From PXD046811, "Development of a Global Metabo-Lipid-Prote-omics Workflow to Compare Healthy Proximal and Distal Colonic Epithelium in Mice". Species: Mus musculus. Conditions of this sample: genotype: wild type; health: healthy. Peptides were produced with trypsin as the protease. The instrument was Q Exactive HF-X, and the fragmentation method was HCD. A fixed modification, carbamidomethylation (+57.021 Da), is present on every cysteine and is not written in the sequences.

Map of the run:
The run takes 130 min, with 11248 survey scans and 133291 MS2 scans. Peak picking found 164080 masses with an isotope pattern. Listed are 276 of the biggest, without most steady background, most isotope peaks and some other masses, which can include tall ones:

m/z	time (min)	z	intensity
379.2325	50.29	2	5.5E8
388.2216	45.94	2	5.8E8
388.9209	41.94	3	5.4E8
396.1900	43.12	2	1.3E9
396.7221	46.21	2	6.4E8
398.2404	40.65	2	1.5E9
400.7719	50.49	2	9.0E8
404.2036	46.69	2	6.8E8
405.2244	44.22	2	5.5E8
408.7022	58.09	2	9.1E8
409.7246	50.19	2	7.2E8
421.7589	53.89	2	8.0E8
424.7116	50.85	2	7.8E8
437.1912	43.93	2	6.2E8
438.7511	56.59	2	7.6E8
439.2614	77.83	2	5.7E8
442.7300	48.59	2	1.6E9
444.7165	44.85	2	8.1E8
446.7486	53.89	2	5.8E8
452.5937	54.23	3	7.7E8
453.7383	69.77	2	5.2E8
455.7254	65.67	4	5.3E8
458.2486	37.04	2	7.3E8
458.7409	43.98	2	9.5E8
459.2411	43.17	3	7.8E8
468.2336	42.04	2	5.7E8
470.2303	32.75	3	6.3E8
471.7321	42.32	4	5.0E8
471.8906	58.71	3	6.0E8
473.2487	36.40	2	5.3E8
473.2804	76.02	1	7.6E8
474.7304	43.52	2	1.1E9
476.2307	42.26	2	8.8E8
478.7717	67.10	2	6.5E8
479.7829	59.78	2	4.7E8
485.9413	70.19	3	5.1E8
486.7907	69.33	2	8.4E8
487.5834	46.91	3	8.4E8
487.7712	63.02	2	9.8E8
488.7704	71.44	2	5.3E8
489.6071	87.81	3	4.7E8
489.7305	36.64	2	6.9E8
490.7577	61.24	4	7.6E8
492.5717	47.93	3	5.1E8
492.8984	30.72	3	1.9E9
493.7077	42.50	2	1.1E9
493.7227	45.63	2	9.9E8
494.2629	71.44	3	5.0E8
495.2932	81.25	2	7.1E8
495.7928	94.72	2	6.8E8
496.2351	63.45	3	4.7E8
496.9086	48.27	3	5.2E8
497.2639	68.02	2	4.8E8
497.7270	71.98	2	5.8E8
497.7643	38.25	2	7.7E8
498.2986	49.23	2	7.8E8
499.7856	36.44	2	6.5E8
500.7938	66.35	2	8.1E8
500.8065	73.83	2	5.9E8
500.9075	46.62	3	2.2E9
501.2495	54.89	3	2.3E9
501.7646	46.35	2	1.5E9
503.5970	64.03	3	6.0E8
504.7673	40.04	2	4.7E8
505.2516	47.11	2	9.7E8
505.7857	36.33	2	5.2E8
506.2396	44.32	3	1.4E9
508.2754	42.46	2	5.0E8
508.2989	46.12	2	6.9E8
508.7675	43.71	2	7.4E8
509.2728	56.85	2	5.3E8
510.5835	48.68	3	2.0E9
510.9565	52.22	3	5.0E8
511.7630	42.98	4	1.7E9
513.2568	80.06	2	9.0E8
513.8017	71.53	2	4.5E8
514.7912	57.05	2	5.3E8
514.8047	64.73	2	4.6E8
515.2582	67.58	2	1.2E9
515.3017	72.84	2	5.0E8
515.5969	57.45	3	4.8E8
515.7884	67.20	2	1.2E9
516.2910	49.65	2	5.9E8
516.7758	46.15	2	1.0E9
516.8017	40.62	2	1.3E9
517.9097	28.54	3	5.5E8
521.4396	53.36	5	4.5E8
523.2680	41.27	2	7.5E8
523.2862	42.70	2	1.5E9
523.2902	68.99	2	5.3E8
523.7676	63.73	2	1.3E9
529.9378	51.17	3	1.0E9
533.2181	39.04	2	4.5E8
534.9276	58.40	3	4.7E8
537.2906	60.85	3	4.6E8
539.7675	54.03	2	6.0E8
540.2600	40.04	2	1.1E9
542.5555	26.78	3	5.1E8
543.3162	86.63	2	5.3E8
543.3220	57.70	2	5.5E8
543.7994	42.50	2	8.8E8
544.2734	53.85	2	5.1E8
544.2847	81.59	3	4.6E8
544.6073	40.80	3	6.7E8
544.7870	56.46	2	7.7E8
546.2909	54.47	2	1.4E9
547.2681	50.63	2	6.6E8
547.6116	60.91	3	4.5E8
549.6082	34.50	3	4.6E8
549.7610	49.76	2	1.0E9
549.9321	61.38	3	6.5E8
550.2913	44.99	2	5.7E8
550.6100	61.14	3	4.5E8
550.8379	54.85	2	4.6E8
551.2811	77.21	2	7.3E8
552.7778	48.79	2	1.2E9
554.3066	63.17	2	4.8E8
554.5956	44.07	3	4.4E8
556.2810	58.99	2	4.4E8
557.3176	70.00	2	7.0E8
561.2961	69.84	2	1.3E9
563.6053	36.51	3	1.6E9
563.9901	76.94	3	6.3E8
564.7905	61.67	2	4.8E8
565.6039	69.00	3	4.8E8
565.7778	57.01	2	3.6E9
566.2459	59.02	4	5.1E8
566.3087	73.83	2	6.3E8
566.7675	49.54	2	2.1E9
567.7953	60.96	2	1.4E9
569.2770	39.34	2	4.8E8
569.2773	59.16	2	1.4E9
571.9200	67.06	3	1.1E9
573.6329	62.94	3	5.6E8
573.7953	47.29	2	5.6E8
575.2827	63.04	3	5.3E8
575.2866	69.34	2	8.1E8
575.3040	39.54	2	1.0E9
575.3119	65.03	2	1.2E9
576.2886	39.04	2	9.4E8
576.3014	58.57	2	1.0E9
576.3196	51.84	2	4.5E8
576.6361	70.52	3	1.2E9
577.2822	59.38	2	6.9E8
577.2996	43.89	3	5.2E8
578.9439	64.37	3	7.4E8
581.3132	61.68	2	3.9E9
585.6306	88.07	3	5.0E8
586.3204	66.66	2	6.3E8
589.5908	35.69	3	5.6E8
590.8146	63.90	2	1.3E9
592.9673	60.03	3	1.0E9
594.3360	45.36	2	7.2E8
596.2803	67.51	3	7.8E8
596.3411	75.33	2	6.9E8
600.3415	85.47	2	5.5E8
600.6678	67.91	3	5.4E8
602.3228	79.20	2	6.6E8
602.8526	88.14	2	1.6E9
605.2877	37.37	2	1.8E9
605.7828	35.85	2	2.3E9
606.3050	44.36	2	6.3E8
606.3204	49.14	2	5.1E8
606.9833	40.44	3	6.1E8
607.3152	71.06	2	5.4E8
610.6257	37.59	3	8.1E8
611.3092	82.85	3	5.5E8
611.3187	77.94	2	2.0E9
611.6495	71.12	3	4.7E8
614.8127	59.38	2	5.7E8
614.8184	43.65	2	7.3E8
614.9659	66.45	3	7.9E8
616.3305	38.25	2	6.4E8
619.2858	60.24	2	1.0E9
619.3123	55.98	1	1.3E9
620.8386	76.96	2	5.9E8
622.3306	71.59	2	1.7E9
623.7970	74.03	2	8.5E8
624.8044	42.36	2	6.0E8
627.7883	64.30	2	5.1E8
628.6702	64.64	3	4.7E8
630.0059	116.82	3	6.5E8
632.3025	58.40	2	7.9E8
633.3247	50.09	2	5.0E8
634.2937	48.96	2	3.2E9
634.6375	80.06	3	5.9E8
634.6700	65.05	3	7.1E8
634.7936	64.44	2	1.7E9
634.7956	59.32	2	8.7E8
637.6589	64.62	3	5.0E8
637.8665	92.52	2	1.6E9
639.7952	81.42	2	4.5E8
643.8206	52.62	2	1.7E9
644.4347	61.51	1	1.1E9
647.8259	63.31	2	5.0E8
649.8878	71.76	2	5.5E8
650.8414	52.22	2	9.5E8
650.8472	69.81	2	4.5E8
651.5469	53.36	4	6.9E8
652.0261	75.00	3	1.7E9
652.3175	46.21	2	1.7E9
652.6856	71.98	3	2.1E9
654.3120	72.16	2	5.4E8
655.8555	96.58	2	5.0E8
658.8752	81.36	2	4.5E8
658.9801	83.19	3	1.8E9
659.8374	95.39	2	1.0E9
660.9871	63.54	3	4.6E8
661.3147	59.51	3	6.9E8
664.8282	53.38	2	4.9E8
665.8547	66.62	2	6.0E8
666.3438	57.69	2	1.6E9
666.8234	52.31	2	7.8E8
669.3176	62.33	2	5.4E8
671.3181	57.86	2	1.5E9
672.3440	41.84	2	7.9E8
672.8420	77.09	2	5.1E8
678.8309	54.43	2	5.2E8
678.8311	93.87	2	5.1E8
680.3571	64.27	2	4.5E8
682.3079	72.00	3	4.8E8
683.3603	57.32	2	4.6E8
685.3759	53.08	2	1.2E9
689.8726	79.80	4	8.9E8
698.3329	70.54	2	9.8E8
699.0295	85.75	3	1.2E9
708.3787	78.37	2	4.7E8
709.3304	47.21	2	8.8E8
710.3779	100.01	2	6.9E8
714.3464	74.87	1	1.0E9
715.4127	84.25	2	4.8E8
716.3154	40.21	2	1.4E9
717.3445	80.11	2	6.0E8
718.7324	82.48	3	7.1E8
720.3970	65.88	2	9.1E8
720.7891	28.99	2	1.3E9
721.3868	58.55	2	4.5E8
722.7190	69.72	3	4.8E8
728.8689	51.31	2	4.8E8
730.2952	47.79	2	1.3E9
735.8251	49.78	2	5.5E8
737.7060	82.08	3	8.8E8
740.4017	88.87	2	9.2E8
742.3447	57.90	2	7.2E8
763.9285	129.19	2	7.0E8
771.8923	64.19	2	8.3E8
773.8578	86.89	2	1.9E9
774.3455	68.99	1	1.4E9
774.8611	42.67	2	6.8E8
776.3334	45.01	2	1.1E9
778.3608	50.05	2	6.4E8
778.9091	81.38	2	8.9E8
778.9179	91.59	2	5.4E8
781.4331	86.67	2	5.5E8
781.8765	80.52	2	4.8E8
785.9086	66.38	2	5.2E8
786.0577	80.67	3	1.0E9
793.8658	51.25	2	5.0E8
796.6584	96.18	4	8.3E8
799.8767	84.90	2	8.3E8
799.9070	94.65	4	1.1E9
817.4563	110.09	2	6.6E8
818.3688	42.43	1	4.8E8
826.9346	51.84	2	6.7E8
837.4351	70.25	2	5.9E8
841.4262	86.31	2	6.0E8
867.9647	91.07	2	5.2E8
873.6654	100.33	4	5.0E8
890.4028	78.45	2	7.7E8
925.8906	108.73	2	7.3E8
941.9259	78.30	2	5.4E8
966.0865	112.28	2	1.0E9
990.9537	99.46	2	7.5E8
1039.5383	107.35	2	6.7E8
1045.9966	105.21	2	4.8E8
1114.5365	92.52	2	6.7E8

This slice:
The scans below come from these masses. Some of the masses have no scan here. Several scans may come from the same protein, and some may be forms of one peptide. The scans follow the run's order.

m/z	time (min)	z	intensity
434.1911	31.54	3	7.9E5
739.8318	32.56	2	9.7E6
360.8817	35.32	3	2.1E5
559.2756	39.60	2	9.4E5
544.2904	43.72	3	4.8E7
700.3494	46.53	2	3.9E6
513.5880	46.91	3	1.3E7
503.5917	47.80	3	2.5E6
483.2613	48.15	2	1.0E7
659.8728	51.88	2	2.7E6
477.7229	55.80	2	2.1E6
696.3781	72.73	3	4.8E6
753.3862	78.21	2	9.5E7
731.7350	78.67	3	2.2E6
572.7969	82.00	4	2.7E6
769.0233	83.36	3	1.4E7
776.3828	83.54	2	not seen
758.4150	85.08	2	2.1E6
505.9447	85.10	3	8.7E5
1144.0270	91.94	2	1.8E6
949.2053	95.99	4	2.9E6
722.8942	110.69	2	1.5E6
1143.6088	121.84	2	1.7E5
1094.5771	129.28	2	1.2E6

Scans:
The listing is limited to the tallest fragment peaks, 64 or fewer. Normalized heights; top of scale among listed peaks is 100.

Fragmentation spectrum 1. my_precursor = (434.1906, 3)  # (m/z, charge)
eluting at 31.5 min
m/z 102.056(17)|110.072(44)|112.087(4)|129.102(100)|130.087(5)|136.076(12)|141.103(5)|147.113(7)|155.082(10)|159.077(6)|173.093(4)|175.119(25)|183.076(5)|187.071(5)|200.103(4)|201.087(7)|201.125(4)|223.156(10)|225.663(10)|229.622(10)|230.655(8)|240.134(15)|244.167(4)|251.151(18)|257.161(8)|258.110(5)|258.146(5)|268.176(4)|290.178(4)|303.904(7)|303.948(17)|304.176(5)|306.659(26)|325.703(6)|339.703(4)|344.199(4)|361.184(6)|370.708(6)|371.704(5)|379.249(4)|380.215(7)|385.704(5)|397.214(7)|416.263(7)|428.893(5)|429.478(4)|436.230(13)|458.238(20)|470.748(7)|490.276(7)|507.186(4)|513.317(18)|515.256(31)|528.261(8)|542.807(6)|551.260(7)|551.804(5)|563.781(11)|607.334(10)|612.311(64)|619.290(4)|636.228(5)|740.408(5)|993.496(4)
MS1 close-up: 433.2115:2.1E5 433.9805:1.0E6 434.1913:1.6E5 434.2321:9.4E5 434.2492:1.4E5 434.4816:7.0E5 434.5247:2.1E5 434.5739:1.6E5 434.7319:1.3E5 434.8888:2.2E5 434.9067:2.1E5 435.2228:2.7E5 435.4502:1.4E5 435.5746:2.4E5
Matched peaks: y1 +R 175.119, y4 +GGF 436.230, y5 +D 551.260, b2 +QE 258.110, y2-H2O 304.176, b4-NH3 507.186, b5-NH3 636.228, imm(E) 102.056, imm(H) 110.072, imm(R-NH3) 112.087
First choice: QEHEEPDGGFR
Posterior probability: 90%
Protein: Protein phosphatase 1 regulatory subunit 12C (Ppp1r12c, Q3UMT1)
Probable second peptide in the scan: HLKVEADAEKPGPADR [z=4] - b2 251.151, y3 361.184, y4 458.238, y5 515.256, y6 612.311, y7 740.408, b9 993.496

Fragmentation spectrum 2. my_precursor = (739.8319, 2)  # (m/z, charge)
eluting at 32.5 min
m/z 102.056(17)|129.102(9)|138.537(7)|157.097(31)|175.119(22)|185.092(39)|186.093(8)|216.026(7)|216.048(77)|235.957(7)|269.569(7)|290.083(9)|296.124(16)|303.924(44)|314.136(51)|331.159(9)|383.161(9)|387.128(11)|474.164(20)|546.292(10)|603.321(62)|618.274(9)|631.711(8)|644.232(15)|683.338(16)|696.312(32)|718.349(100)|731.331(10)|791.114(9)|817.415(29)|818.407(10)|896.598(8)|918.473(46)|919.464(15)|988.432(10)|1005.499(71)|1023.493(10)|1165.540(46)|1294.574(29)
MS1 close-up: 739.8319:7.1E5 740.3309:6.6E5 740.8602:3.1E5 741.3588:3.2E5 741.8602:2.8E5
Matched peaks: y1 +R 175.119, y6 603.321, y7 +D 718.349, y8 +V 817.415, y9 +T 918.473, y10 +S 1005.499, y11 +C 1165.540, y12 +E 1294.574, y13^2 +P 696.312, b2 +SP 185.092, b3 +E 314.136, b4 +C 474.164, b3-H2O 296.124, b6-H2O 644.232, a2 157.097, internal-EC 290.083, imm(E) 102.056, b2 iso1 186.093
First choice: SPECSTVDGGSQVR
Posterior probability: 99%
Protein: Protein phosphatase 1 regulatory subunit 12C (Ppp1r12c, Q3UMT1)

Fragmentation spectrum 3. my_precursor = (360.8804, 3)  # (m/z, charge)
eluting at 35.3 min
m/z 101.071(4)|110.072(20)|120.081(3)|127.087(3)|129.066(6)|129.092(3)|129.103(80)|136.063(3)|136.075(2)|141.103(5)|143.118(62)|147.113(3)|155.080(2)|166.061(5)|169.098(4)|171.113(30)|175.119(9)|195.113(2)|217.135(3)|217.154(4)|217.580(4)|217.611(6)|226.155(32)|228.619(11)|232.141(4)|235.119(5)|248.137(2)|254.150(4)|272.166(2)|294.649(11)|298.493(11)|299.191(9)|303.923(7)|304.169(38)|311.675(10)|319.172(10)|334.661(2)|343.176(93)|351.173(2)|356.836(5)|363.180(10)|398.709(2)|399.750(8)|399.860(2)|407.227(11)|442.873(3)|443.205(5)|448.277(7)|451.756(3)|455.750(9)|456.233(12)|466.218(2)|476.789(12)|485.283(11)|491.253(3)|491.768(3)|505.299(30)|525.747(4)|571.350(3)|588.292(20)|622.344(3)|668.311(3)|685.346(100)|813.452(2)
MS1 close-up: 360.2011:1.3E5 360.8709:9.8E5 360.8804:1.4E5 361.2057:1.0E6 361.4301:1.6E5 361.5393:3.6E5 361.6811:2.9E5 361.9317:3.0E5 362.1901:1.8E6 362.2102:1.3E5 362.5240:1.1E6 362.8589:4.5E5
Matched peaks: y1 +R 175.119, y7^2 399.750, y8^2 +P 448.277, y9^2 +G 476.789, y10^2 +G 505.299, b2 +AG 129.066, b7^2 304.169, a2 101.071
First choice: AGGPARPVSLR
Posterior probability: 90%
Protein: Sterile alpha motif domain-containing protein 1 (Samd1, D3YXK1)

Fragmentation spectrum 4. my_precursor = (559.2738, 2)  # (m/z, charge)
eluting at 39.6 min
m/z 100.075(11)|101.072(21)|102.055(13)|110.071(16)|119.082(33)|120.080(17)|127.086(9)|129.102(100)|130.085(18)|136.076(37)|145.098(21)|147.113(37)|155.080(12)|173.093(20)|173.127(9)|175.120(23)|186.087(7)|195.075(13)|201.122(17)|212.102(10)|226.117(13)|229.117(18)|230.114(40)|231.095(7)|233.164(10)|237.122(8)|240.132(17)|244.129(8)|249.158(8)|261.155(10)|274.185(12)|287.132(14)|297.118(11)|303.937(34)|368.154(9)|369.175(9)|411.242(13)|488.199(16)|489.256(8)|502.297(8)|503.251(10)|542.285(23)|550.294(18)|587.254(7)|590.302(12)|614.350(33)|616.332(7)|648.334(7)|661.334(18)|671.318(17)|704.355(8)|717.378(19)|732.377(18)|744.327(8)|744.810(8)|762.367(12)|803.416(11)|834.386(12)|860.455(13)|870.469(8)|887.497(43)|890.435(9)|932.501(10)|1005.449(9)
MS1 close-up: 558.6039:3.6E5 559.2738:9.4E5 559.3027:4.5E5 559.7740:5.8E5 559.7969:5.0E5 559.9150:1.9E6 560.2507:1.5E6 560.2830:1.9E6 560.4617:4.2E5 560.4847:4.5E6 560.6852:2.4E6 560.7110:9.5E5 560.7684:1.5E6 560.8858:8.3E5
Matched peaks: y1 +R 175.120, y3 +QW 489.256, y4 +T 590.302, y5 +A 661.334, y6 +A 732.377, y7 +A 803.416, b3-H2O 297.118, b4-H2O 368.154, a1 102.055, a2 173.093, a3 287.132, imm(Q) 101.072
First choice: EANAAATQWR
Posterior probability: 90%
Protein: Homer protein homolog 3 (Homer3, Q99JP6)

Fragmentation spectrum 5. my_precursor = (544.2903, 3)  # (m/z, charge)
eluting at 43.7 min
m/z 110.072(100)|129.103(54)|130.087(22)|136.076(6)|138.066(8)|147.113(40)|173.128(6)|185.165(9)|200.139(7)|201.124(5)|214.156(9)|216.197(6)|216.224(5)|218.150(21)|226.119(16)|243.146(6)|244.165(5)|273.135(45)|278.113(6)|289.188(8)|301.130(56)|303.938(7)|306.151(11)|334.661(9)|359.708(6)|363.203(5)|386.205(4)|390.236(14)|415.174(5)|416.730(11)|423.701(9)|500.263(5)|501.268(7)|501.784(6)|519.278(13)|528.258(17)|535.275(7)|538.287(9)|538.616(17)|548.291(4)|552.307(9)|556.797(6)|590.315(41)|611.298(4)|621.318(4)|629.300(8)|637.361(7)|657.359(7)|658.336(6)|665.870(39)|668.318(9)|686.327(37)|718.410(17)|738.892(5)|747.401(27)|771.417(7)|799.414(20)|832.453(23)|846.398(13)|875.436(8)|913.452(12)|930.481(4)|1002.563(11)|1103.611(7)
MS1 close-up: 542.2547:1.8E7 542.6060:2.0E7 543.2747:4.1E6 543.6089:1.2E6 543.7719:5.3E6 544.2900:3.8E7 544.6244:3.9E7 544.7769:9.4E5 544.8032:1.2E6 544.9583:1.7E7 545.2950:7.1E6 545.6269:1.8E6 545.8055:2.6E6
Matched peaks: y1 +K 147.113, y2 +A 218.150, y3 +A 289.188, y4 +T 390.236, y5 +E 519.278, y6 +A 590.315, y7 +K 718.410, y7^2 359.708, y8 +N 832.453, y8^2 416.730, y10 +GL 1002.563, y10^2 501.784, y11 +T 1103.611, y11^2 552.307, y13^2 +GL 637.361, y14^2 +G 665.870, y15^2 +Y 747.401, b2 +HY 301.130, b4 +GG 415.174, b5 +L 528.258, b6 +T 629.300, b7 +G 686.327, b8 +L 799.414, b9 +N 913.452, b11^2 +KA 556.797, b12^2 +E 621.318, y1-H2O 129.103, y1-NH3 130.087, y2-H2O 200.139, y2-NH3 201.124, y5-H2O 501.268, y14-NH3^2 657.359, y15-NH3^2 738.892, b6-H2O 611.298, b6-H2O^2 306.151, b7-H2O 668.318, b7-H2O^2 334.661, a2 273.135, a5 500.263, a7 658.336, a8 771.417, precursor-H2O^3 538.287, precursor-NH3^3 538.616, internal-NK 243.146, internal-YGG 278.113, internal-TGLN 386.205, imm(H) 110.072, imm(Y) 136.076
First choice: HYGGLTGLNKAETAAK
Posterior probability: 99%
Protein: Phosphoglycerate mutase 1 (Pgam1, Q9DBJ1) (or a close relative)

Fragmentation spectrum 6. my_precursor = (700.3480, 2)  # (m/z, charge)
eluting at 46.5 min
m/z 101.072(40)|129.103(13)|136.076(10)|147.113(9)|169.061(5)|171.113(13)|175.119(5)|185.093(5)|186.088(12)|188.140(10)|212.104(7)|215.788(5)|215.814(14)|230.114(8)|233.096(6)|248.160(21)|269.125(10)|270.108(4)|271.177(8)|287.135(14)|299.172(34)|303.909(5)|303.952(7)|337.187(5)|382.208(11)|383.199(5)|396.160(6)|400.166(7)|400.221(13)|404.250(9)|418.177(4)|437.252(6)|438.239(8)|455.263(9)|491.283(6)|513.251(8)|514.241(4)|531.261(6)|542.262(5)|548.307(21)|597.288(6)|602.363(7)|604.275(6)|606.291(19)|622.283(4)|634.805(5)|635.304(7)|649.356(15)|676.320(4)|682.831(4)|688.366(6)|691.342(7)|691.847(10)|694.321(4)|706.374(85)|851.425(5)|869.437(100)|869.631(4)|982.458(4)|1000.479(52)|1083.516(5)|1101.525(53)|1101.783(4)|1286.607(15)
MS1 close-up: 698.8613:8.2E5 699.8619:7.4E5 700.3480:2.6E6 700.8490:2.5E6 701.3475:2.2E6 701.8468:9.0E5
Matched peaks: y1 +K 147.113, y2 +T 248.160, y4 +GV 404.250, y5 +S 491.283, y6 +G 548.307, y7 +T 649.356, y8 +G 706.374, y9 +Y 869.437, y10 +M 1000.479, y11 +T 1101.525, y13 +GQ 1286.607, b2 +IG 171.113, b3 +Q 299.172, b4 +T 400.221, b5 +M 531.261, b6 +Y 694.321, y1-H2O 129.103, y8-H2O 688.366, y9-H2O 851.425, y11-H2O 1083.516, y11-H2O^2 542.262, y12-H2O^2 606.291, y13-H2O^2 634.805, b4-H2O 382.208, b5-H2O 513.251, b6-H2O 676.320, a3 271.177, precursor-H2O^2 691.342, internal-GQ 186.088, internal-QT-H2O 212.104, internal-QT 230.114, internal-TM 233.096, internal-GQT-H2O 269.125, internal-GQT 287.135, internal-TMY 396.160, internal-GQTM 418.177, imm(Q) 101.072, imm(Y) 136.076, y13-H2O^2 iso1 635.304, precursor-H2O^2 iso1 691.847
First choice: IGQTMYGTGSGVTK
Posterior probability: 99%
Protein: Interferon-induced, double-stranded RNA-activated protein kinase (Eif2ak2, Q03963)

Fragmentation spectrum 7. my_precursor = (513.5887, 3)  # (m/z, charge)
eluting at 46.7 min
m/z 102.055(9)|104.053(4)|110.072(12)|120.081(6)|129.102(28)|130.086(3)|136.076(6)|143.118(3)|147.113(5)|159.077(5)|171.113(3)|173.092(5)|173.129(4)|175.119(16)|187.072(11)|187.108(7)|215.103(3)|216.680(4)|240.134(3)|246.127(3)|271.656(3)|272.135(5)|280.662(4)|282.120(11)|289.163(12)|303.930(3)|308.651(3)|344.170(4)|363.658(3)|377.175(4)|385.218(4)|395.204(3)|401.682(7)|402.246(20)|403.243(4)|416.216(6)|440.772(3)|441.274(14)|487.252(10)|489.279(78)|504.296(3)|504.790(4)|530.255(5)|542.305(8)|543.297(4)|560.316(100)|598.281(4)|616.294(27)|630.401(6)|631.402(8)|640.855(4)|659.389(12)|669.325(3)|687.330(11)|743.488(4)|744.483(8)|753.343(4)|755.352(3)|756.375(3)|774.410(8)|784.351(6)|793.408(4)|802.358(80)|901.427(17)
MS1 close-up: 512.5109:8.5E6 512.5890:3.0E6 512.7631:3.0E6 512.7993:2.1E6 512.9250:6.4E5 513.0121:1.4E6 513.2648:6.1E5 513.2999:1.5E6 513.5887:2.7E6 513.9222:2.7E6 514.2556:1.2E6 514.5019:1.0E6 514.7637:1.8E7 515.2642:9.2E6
Matched peaks: none
First choice: none found

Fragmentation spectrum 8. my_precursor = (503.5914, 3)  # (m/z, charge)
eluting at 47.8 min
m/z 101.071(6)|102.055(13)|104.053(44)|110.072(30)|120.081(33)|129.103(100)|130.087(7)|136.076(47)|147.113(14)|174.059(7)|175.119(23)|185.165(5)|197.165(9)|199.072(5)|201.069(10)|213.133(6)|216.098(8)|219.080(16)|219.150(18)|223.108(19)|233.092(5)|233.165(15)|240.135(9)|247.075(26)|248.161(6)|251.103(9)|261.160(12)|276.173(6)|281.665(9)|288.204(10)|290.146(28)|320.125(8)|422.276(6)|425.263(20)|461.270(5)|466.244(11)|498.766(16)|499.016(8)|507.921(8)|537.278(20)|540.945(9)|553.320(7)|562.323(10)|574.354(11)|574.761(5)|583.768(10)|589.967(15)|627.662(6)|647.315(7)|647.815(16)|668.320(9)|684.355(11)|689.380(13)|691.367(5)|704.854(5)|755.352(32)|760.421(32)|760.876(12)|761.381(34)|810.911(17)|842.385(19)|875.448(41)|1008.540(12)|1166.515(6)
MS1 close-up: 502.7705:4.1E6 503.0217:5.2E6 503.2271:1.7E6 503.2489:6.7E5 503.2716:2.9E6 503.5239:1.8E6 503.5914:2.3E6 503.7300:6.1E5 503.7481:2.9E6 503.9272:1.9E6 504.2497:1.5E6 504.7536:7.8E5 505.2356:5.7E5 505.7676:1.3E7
Matched peaks: y1 +K 147.113, y3 +FK 422.276, y4 +M 553.320, y5 +M 684.355, y8 +PVQ 1008.540, y1-H2O 129.103, y1-NH3 130.087, a2 216.098, imm(Q) 101.071, imm(E) 102.055, imm(M) 104.053, imm(F) 120.081
First choice: NEEKPVQMMFKK
Posterior probability: 90%
Protein: Serpin B6 (Serpinb6, Q60854)
Probable second peptide in the scan: YSSMASGFR [z=2] - y1 175.119, b2 251.103, y4 466.244, y5 537.278, y6 668.320, y7 755.352, y8 842.385

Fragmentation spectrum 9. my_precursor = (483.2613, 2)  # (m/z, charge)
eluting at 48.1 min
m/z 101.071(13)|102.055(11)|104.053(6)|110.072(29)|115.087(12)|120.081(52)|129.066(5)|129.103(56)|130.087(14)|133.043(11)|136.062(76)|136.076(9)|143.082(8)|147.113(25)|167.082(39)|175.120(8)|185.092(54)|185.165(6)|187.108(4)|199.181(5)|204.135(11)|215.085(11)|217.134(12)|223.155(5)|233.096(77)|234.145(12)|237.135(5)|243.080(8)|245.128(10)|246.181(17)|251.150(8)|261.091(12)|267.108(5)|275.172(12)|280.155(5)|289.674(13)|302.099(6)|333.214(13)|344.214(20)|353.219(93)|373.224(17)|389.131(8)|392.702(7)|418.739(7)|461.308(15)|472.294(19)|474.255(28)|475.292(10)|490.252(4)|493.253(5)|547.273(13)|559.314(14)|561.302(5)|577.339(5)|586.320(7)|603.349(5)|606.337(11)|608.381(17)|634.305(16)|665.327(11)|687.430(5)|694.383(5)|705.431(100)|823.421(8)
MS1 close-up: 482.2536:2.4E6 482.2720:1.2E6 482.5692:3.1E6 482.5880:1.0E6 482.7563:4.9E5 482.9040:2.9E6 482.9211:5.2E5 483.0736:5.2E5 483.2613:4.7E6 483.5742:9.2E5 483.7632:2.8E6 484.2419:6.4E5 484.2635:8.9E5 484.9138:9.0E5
Matched peaks: y1 +K 147.113, y2 +S 234.145, y3 +V 333.214, y4 +K 461.308, y5 +F 608.381, y6 +P 705.431, y6^2 353.219, y7^2 +M 418.739, b2 +EM 261.091, y1-H2O 129.103, y1-NH3 130.087, y6-H2O^2 344.214, b2-H2O 243.080, a1 102.055, a2 233.096, precursor-H2O^2 474.255, internal-VS 187.108, internal-PF-CO 217.134, internal-PF 245.128, internal-PFK 373.224, internal-PFKV 472.294, imm(M) 104.053, imm(F) 120.081
First choice: EMPFKVSK
Posterior probability: 99%
Protein: Serpin B6 (Serpinb6, Q60854)

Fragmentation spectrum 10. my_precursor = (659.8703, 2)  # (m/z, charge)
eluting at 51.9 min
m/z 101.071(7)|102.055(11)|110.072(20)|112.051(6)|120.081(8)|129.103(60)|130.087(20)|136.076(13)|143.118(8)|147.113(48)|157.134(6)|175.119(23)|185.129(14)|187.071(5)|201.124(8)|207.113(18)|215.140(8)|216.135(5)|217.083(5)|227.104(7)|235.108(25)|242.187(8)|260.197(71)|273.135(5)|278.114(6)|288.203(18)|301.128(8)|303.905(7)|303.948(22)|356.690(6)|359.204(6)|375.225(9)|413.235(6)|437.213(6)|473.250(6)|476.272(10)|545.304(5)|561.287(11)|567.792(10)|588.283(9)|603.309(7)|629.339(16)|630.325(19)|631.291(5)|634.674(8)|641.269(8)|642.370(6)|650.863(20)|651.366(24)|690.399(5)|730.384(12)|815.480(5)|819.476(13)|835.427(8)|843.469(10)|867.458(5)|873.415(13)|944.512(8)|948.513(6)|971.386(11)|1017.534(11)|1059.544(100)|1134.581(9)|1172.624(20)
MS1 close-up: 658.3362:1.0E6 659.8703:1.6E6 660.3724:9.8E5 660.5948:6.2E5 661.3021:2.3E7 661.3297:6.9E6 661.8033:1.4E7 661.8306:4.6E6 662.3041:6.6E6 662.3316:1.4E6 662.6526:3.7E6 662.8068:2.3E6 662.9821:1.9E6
Matched peaks: y1 +K 147.113, y2 +L 260.197, y3 +D 375.225, y4 +T 476.272, y6 +TL 690.399, b4 473.250, b6 +GV 629.339, b7 +T 730.384, b8 +L 843.469, b9 +T 944.512, b10 +D 1059.544, b11 +L 1172.624, y1-H2O 129.103, y1-NH3 130.087, y2-H2O 242.187, b7-H2O^2 356.690, b8-H2O^2 413.235, a8 815.480, precursor-H2O^2 650.863, internal-VT 201.124, internal-TL 215.140, internal-TD 217.083, imm(Q) 101.071, precursor-H2O^2 iso1 651.366
First choice: RSTQGVTLTDLK
Posterior probability: 99%
Protein: Protein phosphatase 1 regulatory subunit 12C (Ppp1r12c, Q3UMT1)

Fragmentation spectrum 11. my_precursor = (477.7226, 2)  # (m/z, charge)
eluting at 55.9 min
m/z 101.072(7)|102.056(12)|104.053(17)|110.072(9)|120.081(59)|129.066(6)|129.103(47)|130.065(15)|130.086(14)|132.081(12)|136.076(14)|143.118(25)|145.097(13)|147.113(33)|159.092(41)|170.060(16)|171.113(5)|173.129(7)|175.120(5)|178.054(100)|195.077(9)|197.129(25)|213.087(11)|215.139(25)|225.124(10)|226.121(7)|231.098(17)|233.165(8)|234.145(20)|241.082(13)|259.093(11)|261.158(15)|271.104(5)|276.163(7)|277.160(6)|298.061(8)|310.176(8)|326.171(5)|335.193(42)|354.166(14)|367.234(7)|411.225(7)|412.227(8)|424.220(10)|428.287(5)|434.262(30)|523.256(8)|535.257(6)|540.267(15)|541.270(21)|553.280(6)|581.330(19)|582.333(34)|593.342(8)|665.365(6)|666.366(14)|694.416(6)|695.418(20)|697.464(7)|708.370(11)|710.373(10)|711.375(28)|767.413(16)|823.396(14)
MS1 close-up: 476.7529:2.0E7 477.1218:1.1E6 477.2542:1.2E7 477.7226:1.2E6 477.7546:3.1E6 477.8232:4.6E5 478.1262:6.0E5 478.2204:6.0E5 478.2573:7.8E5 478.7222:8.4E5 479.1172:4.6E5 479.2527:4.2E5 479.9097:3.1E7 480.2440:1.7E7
Matched peaks: y1 +R 175.120, y5 593.342, y6 +D 708.370, y7 +D 823.396, imm(M) 104.053, imm(F) 120.081
First choice: MDDAFISR
Posterior probability: 90%
Protein: Protein mono-ADP-ribosyltransferase PARP4 (Parp4, E9PYK3)

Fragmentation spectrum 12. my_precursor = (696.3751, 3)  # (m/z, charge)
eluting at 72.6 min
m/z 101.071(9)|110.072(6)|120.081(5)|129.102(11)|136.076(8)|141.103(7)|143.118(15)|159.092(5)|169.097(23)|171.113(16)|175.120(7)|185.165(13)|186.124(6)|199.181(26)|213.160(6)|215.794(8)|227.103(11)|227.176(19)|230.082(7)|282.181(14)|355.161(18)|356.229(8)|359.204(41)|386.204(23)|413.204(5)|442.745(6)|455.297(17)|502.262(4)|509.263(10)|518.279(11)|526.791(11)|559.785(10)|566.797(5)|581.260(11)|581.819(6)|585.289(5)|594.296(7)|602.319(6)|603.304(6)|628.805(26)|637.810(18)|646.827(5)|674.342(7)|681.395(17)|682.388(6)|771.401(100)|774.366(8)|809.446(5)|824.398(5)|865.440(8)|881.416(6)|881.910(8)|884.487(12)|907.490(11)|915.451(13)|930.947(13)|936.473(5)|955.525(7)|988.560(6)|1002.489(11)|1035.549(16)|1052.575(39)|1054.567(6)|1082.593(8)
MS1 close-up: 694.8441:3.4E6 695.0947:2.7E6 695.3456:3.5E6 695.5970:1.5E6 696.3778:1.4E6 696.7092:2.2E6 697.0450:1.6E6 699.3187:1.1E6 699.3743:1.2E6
Matched peaks: y1 +R 175.120, y3 +PS 359.204, y6 +SLD 674.342, y7 +P 771.401, y7^2 386.204, y8 +L 884.487, y8^2 442.745, y9 +A 955.525, y10 +P 1052.575, y10^2 526.791, b2 +VA 171.113, b4 +GK 356.229, b5 +V 455.297, b7 +PE 681.395, b9 +PE 907.490, b10 +Q 1035.549, b10^2 518.279, b12^2 +PA 602.319, y11-H2O^2 581.819, y12-NH3^2 646.827, a2 143.118, internal-PA-CO 141.103, internal-PA 169.097, internal-GK 186.124, internal-PE 227.103, internal-PAL 282.181, internal-PEQ 355.161, internal-PSLD 413.204, internal-PEPEQ 581.260, imm(Q) 101.071
First choice: VAGKVPEPEQPALPSLDPSR
Posterior probability: 99%
Protein: Protein phosphatase 1 regulatory subunit 12C (Ppp1r12c, Q3UMT1)

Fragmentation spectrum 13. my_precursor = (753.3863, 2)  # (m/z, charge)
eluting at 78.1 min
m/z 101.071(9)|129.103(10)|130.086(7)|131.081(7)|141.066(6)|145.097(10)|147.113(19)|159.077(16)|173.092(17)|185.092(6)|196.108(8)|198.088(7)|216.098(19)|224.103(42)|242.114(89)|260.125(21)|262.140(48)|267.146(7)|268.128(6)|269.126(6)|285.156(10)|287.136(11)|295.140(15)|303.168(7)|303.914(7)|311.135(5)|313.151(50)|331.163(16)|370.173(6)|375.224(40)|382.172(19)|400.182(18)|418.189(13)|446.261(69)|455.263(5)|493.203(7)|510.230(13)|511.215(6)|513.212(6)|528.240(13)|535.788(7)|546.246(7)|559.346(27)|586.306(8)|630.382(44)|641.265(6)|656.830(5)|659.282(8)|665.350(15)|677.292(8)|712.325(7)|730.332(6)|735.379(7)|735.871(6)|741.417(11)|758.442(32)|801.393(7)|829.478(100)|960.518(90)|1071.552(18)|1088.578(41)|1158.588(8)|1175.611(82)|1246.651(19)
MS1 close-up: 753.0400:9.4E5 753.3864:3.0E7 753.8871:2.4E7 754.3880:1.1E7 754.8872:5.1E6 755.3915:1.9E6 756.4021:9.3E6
Matched peaks: y1 +K 147.113, y2 +D 262.140, y3 +L 375.224, y4 +A 446.261, y5 +L 559.346, y6 +A 630.382, y7 +Q 758.442, y8 +A 829.478, y9 +M 960.518, y10 +Q 1088.578, y11 +S 1175.611, y12 +A 1246.651, b2 +GT 159.077, b3 +T 260.125, b4 +A 331.163, b5 +S 418.189, b6 +Q 546.246, b7 +M 677.292, y1-H2O 129.103, y1-NH3 130.086, y7-NH3 741.417, y10-NH3 1071.552, y10-H2O^2 535.788, y11-NH3 1158.588, y13-H2O^2 665.350, b2-H2O 141.066, b3-H2O 242.114, b4-H2O 313.151, b5-H2O 400.182, b6-H2O 528.240, b7-H2O 659.282, a2 131.081, a4 303.168, internal-TA-CO 145.097, internal-TA 173.092, internal-SQ-H2O 198.088, internal-SQ 216.098, internal-ASQ-H2O 269.126, internal-ASQ 287.136, imm(Q) 101.071
First choice: GTTASQMAQALALDK
Posterior probability: 99%
Protein: Serpin B6 (Serpinb6, Q60854)

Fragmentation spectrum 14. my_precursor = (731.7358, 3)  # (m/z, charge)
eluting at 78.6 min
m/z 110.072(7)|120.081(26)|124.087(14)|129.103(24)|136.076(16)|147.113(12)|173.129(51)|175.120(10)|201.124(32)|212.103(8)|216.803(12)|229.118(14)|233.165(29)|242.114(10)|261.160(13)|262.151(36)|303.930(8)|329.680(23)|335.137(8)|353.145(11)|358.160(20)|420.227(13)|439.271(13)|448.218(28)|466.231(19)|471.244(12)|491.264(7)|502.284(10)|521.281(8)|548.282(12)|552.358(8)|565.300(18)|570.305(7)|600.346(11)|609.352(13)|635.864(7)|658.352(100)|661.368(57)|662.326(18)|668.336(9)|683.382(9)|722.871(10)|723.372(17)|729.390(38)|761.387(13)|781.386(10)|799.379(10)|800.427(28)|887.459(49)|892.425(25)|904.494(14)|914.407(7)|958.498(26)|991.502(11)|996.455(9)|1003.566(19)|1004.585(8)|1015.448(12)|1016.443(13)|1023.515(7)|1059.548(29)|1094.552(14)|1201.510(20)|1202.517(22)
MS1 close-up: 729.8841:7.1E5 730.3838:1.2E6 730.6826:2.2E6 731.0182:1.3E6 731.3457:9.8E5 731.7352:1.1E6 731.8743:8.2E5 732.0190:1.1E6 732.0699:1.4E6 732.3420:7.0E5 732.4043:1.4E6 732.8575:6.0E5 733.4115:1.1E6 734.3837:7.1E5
Matched peaks: y1 +R 175.120, y2 +S 262.151, y4 +AD 448.218, y6 +PL 658.352, y6^2 329.680, y7 +A 729.390, y8 +A 800.427, y9 +S 887.459, y10 +A 958.498, y11 +T 1059.548, b4-H2O 353.145, b5-H2O 466.231, b6-H2O 565.300, b9-H2O 904.494, b10-H2O 1003.566, b10-H2O^2 502.284, b12-H2O^2 609.352, internal-SI-CO 173.129, internal-SI 201.124, internal-PN 212.103, internal-PGS 242.114, internal-VKPN 439.271
First choice: EPGSIVKPNVLTASAAPLADSR
Posterior probability: 90%
Protein: Protein phosphatase 1 regulatory subunit 12C (Ppp1r12c, Q3UMT1)
Probable second peptide in the scan: DIELVMSQANVSR [z=2] - b2 229.118, b3 358.160, b4 471.244, y7 761.387, y9 991.502

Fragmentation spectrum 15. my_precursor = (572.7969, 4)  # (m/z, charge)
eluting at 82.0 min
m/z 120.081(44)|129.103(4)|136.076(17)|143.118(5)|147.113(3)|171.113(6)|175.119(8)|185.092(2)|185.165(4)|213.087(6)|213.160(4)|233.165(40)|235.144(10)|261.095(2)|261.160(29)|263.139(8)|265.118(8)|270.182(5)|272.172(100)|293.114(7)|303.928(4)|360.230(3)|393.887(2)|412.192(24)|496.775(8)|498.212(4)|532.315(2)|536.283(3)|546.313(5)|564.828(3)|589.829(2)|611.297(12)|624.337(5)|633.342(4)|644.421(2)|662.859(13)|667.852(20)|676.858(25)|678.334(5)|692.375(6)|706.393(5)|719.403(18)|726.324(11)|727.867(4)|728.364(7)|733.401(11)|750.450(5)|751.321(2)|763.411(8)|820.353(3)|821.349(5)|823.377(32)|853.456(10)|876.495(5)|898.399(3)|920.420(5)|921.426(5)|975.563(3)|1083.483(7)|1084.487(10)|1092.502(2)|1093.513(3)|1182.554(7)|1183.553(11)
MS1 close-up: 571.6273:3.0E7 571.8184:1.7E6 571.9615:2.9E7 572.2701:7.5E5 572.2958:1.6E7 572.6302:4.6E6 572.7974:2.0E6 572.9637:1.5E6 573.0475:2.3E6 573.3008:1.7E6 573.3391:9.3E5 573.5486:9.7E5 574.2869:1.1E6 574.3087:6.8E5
Matched peaks: none
First choice: unassigned

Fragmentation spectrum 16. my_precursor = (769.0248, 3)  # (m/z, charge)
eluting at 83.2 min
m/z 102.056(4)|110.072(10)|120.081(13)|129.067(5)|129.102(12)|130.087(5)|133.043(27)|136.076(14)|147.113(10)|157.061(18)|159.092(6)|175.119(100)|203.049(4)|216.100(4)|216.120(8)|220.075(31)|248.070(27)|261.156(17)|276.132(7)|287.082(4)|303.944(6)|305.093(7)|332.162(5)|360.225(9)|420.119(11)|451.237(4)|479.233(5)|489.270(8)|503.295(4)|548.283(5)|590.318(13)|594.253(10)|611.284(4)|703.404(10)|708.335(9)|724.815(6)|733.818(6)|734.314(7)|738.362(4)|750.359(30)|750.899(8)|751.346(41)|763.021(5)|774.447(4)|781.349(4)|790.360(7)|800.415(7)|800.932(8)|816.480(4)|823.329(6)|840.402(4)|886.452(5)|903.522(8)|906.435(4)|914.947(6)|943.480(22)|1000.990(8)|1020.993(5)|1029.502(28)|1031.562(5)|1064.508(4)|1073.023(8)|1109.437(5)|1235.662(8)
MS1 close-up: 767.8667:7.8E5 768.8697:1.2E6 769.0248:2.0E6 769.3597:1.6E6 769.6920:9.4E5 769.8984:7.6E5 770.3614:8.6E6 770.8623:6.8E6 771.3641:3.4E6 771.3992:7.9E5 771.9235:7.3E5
Matched peaks: y1 +K 147.113, y2 +N 261.156, y3 +V 360.225, y4 +E 489.270, y5 +T 590.318, y6 +L 703.404, y7 +L 816.480, y8 +S 903.522, y9 +Q 1031.562, y11 +GF 1235.662, y13^2 +HQ 750.899, y16^2 +GDV 886.452, y18^2 +GG 943.480, y19^2 +N[Deamidated] 1000.990, y20^2 +G 1029.502, y21^2 +S 1073.023, b2 +CS 248.070, b3 +G 305.093, b4 +N[Deamidated] 420.119, y1-H2O 129.102, y1-NH3 130.087, y20-NH3^2 1020.993, y21-NH3^2 1064.508, b3-H2O 287.082, a1 133.043, a2 220.075, precursor-H2O^3 763.021, internal-QS 216.100, imm(E) 102.056, imm(H) 110.072, imm(F) 120.081
First choice: CSGN[Deamidated]GGGDVHQGFQSLLTEVNK
Posterior probability: 99%
Protein: Serpin B6 (Serpinb6, Q60854)

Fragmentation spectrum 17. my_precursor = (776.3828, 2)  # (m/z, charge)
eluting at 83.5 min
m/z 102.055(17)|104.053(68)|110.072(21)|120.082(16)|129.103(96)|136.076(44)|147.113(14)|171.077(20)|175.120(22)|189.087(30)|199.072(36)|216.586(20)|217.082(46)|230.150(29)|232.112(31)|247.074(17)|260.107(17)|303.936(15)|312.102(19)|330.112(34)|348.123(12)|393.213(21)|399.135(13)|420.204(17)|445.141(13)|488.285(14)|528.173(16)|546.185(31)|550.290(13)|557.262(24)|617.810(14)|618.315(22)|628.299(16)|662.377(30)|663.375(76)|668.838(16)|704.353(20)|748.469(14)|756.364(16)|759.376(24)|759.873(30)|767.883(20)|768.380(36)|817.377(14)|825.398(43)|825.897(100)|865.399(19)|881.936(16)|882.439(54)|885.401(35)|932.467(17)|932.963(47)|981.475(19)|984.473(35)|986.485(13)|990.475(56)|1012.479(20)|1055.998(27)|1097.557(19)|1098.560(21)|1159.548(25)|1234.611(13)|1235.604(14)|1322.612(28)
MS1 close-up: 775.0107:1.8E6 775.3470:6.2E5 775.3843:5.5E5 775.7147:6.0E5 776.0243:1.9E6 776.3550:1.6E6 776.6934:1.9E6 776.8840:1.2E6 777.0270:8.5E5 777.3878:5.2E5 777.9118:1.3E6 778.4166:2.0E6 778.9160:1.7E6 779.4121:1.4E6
Matched peaks: y1 +K 147.113, y5 488.285, y8 +FDD 865.399, y9 +F 1012.479, y10 +F 1159.548, y11 +Y 1322.612, b2 +TK 230.150, b3 +Y 393.213, y1-H2O 129.103, imm(F) 120.082, imm(Y) 136.076
First choice: TKYFFFDDGNGLK
Posterior probability: 90%
Protein: Signal peptidase complex subunit 3 (Spcs3, Q6ZWQ7)
Probable second peptide in the scan: ESMDTIDQATHLVEQAHNMR [z=3] - y1 175.120, b2 217.082, b3 348.123, y3 420.204, y4 557.262, y5 628.299, y6 756.364, y7 885.401, y8 984.473, y9 1097.557, y10 1234.611

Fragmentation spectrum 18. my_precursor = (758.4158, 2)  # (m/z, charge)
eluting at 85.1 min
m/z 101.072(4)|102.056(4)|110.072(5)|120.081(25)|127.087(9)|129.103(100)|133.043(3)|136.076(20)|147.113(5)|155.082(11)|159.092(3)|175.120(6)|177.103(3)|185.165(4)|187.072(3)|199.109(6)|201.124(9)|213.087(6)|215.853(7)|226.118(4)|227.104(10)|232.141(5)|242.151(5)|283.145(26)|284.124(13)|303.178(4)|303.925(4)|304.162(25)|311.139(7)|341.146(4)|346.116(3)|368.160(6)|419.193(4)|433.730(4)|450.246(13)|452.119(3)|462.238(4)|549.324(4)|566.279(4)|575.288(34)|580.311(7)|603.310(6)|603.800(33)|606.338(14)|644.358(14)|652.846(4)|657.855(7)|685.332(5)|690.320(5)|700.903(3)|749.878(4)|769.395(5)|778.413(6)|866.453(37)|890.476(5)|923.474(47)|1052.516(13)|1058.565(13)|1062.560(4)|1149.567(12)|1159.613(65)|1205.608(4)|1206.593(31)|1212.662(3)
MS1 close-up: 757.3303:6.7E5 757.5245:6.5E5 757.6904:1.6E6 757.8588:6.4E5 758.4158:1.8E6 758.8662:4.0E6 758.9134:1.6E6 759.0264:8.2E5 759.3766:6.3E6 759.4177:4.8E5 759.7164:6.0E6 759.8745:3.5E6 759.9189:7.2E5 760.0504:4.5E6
Matched peaks: y1 +R 175.120, y2 +E 304.162, y3 +D 419.193, y6 +FLV 778.413, y9 +GNI 1062.560, y10 +P 1159.613, y10^2 580.311, y11^2 +K 644.358, y12^2 +L 700.903, b10^2 549.324, b11 +D 1212.662, a2 201.124, imm(E) 102.056, imm(F) 120.081
First choice: DLKPGNIFLVDER
Posterior probability: 99%
Protein: Interferon-induced, double-stranded RNA-activated protein kinase (Eif2ak2, Q03963)
Probable second peptide in the scan: FYGPEGPYGVFAGR [z=2] - y2 232.141, y3 303.178, b2 311.139, b3 368.160, y4 450.246, y6 606.338, y8 866.453, y9 923.474, y10 1052.516, y11 1149.567, y12 1206.593

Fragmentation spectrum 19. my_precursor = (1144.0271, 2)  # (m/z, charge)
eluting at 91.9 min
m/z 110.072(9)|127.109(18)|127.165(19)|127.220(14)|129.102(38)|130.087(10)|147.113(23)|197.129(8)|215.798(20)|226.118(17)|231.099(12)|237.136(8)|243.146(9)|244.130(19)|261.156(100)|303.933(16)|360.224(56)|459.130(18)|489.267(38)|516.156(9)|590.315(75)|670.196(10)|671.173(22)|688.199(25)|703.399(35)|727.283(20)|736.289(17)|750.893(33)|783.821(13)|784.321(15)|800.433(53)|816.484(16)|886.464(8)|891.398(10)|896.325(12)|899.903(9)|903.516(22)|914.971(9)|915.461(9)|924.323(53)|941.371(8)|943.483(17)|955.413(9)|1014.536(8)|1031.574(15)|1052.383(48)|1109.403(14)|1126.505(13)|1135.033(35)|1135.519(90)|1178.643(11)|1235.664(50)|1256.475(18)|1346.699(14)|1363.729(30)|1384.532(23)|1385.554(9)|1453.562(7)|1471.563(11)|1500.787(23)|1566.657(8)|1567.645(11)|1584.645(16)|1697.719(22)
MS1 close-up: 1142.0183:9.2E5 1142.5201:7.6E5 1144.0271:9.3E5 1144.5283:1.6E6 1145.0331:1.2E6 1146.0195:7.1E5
Against scan 16, the neutral mass is about 18.01 Da lighter. Shared peaks include scan 16's y6, y7, y8, y9, y11, y13^2, y16^2 and y18^2.
Matched peaks: y1 +K 147.113, y2 +N 261.156, y3 +V 360.224, y4 +E 489.267, y5 +T 590.315, y6 +L 703.399, y7 +L 816.484, y8 +S 903.516, y9 +Q 1031.574, y10 +F 1178.643, y11 +G 1235.664, y12 +Q 1363.729, y13 +H 1500.787, y13^2 750.893, y14^2 +V 800.433, y16^2 +GD 886.464, y17^2 +G 914.971, y18^2 +G 943.483, b5 459.130, b6 +G 516.156, b8 +GD 688.199, b10 +VH 924.323, b11 +Q 1052.383, b12 +G 1109.403, b13 +F 1256.475, b14 +Q 1384.532, b15 +S 1471.563, b15^2 736.289, b16 +L 1584.645, b17 +L 1697.719, b18^2 +T 899.903, y1-H2O 129.102, y1-NH3 130.087, y2-H2O 243.146, y2-NH3 244.130, y9-NH3 1014.536, y12-NH3 1346.699, b8-H2O 670.196, b8-NH3 671.173, b15-H2O 1453.562, b15-H2O^2 727.283, b16-H2O 1566.657, b16-NH3 1567.645, b16-H2O^2 783.821, b16-NH3^2 784.321, b19-H2O^2 955.413, precursor-H2O^2 1135.033, precursor-NH3^2 1135.519, internal-TE 231.099, internal-VH 237.136, imm(H) 110.072
First choice: CSGN[Ammonia-loss]GGGDVHQGFQSLLTEVNK
Posterior probability: 70%
Protein: Serpin B6 (Serpinb6, Q60854), if the peptide is right

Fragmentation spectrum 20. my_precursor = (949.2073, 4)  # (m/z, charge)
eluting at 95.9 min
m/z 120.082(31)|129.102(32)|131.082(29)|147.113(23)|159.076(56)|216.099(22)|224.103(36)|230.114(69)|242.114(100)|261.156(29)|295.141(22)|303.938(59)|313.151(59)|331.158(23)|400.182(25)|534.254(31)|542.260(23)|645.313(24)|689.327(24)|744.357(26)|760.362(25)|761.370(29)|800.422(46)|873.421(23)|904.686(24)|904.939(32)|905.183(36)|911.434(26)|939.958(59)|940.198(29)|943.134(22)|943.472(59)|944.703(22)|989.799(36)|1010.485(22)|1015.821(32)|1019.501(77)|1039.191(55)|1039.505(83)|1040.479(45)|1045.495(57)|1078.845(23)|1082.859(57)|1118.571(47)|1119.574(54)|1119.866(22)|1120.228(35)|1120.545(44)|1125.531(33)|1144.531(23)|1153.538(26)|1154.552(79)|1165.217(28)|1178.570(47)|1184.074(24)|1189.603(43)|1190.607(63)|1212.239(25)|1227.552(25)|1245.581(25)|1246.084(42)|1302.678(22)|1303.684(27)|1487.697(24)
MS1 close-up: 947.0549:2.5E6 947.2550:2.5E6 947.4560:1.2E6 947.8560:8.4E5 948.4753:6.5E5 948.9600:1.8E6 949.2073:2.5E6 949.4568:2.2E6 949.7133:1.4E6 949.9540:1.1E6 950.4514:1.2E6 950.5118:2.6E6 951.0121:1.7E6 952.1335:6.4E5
Matched peaks: y1 +K 147.113, y2 +N 261.156, y2^2 131.082, y14^2 800.422, y18^2 943.472, y26^3 911.434, y30^3 1039.191, y31^3 +M 1082.859, y32^3 +Q 1125.531, y33^3 +S 1154.552, y36^3 +TTA 1245.581, b2 +GT 159.076, b4 +TA 331.158, y1-H2O 129.102, y22-NH3^2 1144.531, b3-H2O 242.114, b4-H2O 313.151, b5-H2O 400.182, imm(F) 120.082
First choice: GTTASQMAQALALDKCSGN[Deamidated]GGGDVHQGFQSLLTEVNK at M+2
Posterior probability: 80%
Protein: Serpin B6 (Serpinb6, Q60854), if the peptide is right

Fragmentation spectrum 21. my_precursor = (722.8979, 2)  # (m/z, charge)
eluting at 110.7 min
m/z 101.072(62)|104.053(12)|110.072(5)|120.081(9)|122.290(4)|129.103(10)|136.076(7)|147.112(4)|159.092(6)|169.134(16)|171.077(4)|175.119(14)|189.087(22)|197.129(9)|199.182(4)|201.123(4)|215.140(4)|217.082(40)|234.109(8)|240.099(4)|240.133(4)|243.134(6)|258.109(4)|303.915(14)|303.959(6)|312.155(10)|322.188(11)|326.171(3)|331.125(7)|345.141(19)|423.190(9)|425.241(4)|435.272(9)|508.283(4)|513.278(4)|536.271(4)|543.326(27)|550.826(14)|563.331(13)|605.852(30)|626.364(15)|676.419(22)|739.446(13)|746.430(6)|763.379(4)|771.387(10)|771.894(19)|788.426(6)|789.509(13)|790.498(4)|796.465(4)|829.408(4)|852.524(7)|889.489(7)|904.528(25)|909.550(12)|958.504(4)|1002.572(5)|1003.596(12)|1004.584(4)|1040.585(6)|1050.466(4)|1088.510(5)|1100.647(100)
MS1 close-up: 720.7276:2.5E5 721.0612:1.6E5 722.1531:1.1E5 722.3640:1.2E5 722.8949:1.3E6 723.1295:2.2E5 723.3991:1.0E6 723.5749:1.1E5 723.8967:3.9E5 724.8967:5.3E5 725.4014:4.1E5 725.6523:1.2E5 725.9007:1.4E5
Matched peaks: y1 +R 175.119, y2 +F 322.188, y3 +I 435.272, y4 +Q 563.331, y5 +L 676.419, y7 +DI 904.528, y8 +V 1003.596, y9 +P 1100.647, y9^2 550.826, b2 +SE 217.082, b3 +Q 345.141, y10-H2O^2 605.852, a2 189.087, internal-PV-CO 169.134, internal-PV 197.129, internal-EQ-H2O 240.099, internal-EQ 258.109, internal-PVD 312.155, internal-PVDI 425.241, imm(Q) 101.072, imm(F) 120.081
First choice: SEQPVDILQIFR
Posterior probability: 99%
Protein: Protein mono-ADP-ribosyltransferase PARP4 (Parp4, E9PYK3)

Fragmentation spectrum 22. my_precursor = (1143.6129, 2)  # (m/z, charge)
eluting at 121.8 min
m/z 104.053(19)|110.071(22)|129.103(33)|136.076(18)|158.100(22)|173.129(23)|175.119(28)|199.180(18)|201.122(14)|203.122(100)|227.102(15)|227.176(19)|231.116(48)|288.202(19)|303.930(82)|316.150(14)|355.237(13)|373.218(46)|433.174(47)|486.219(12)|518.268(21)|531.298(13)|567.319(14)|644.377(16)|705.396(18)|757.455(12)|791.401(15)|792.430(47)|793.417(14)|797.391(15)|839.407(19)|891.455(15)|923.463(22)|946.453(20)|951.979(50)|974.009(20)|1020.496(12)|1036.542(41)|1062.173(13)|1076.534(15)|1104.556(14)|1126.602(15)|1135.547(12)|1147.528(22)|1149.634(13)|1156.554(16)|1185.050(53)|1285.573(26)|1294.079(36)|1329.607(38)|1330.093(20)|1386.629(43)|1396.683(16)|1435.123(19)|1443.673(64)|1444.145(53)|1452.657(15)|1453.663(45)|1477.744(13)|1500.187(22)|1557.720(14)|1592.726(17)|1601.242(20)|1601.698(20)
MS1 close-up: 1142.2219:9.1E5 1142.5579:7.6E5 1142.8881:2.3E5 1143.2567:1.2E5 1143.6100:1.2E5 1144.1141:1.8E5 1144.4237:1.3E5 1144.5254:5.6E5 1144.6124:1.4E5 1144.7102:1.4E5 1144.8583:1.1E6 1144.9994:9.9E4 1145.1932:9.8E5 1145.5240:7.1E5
Matched peaks: y6 705.396, y7 +S 792.430, y8 +M 923.463, y9 +L 1036.542, y10 +I 1149.634, y13 +AEQ 1477.744, b2 +LL 227.176, b5 +NPE 567.319, y1-H2O 129.103, a2 199.180, imm(M) 104.053
First choice: LLNPEIEAEQILMSPNSFIK
Posterior probability: 90%
Protein: Nuclear pore membrane glycoprotein 210 (Nup210, Q9QY81)

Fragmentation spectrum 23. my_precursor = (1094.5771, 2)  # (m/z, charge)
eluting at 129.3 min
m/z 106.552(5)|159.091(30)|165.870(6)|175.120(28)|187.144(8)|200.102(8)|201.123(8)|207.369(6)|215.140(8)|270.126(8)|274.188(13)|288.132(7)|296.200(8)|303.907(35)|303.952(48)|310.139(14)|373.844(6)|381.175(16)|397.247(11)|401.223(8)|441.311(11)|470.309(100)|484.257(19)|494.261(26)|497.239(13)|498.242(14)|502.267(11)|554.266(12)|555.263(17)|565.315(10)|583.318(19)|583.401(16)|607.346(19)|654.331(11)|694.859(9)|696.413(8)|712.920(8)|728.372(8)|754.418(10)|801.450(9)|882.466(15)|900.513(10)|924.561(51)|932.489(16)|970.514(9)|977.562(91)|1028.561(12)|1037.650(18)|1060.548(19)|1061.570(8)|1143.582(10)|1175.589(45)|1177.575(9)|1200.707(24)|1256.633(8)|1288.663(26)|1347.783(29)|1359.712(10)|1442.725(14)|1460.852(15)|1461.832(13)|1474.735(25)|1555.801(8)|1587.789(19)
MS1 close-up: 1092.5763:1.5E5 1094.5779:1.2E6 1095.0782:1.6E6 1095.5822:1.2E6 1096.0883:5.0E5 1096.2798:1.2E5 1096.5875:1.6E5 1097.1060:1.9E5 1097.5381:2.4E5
Matched peaks: y1 +R 175.120, y2 +V 274.188, y4 +PV 470.309, y5 +L 583.401, y6 +W[Dioxidation] 801.450, y7 +M 932.489, y8 +Q 1060.548, y9 +D 1175.589, y10 +I 1288.663, y11 +A 1359.712, y12 +D 1474.735, y13 +L 1587.789, b2 +TL 215.140, b3 +W 401.223, b4 +T 502.267, b11 1256.633, b4-H2O 484.257, b5-H2O 583.318, b6-H2O 696.413, b8-H2O 882.466, a2 187.144, internal-TV 201.123, internal-WT-H2O 270.126, internal-WT 288.132, internal-PVV 296.200, imm(W) 159.091
First choice: TLWTVLDAIDQMW[Dioxidation]LPVVR
Posterior probability: 90%
Protein: Phosphoglycerate mutase 1 (Pgam1, Q9DBJ1)

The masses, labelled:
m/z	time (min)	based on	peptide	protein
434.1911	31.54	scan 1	QEHEEPDGGFR	Ppp1r12c
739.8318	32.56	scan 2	SPECSTVDGGSQVR	Ppp1r12c
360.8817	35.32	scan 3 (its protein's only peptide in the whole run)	AGGPARPVSLR	Samd1 (rests on one peptide)
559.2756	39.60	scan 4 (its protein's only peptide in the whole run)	EANAAATQWR	Homer3 (rests on one peptide)
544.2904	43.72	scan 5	HYGGLTGLNKAETAAK	Pgam1 (or a close relative)
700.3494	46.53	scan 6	IGQTMYGTGSGVTK	Eif2ak2
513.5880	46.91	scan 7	unassigned	-
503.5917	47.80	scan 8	NEEKPVQMMFKK	Serpinb6
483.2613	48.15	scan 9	EMPFKVSK	Serpinb6
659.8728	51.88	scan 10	RSTQGVTLTDLK	Ppp1r12c
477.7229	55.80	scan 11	MDDAFISR	Parp4
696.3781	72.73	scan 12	VAGKVPEPEQPALPSLDPSR	Ppp1r12c
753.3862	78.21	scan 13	GTTASQMAQALALDK	Serpinb6
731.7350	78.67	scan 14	EPGSIVKPNVLTASAAPLADSR	Ppp1r12c
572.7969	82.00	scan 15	unassigned	-
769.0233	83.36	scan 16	CSGN[Deamidated]GGGDVHQGFQSLLTEVNK	Serpinb6
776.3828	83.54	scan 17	TKYFFFDDGNGLK	Spcs3
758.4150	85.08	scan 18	DLKPGNIFLVDER	Eif2ak2
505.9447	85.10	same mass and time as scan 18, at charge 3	DLKPGNIFLVDER	Eif2ak2
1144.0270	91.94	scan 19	CSGN[Ammonia-loss]GGGDVHQGFQSLLTEVNK (uncertain)	Serpinb6, if the peptide is right
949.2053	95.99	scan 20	GTTASQMAQALALDKCSGN[Deamidated]GGGDVHQGFQSLLTEVNK at M+2 (uncertain)	Serpinb6, if the peptide is right
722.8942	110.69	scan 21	SEQPVDILQIFR	Parp4
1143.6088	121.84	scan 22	LLNPEIEAEQILMSPNSFIK	Nup210
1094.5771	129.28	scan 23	TLWTVLDAIDQMW[Dioxidation]LPVVR	Pgam1

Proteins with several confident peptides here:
- Scans 1, 2, 10, 12 and 14: 5 peptides of Protein phosphatase 1 regulatory subunit 12C (Ppp1r12c, Q3UMT1). These scans cover residues 506-527, 558-569, 574-593, 647-660 and 674-684 of its 782 residues.
- Scans 5 and 23: 2 peptides of Phosphoglycerate mutase 1 (Pgam1, Q9DBJ1). These scans cover residues 66-83 and 91-106 of its 254 residues. 1 of the peptides could also come from a close relative.
- Scans 6 and 18: 2 peptides of Interferon-induced, double-stranded RNA-activated protein kinase (Eif2ak2, Q03963). These scans cover residues 132-145 and 376-388 of its 515 residues.
- Scans 8, 9, 13 and 16: 4 peptides of Serpin B6 (Serpinb6, Q60854). These scans cover residues 47-83 and 186-205 of its 378 residues. Scans 19 and 20 may belong here too.
- Scans 11 and 21: 2 peptides of Protein mono-ADP-ribosyltransferase PARP4 (Parp4, E9PYK3). These scans cover residues 398-409 and 1899-1906 of its 1969 residues.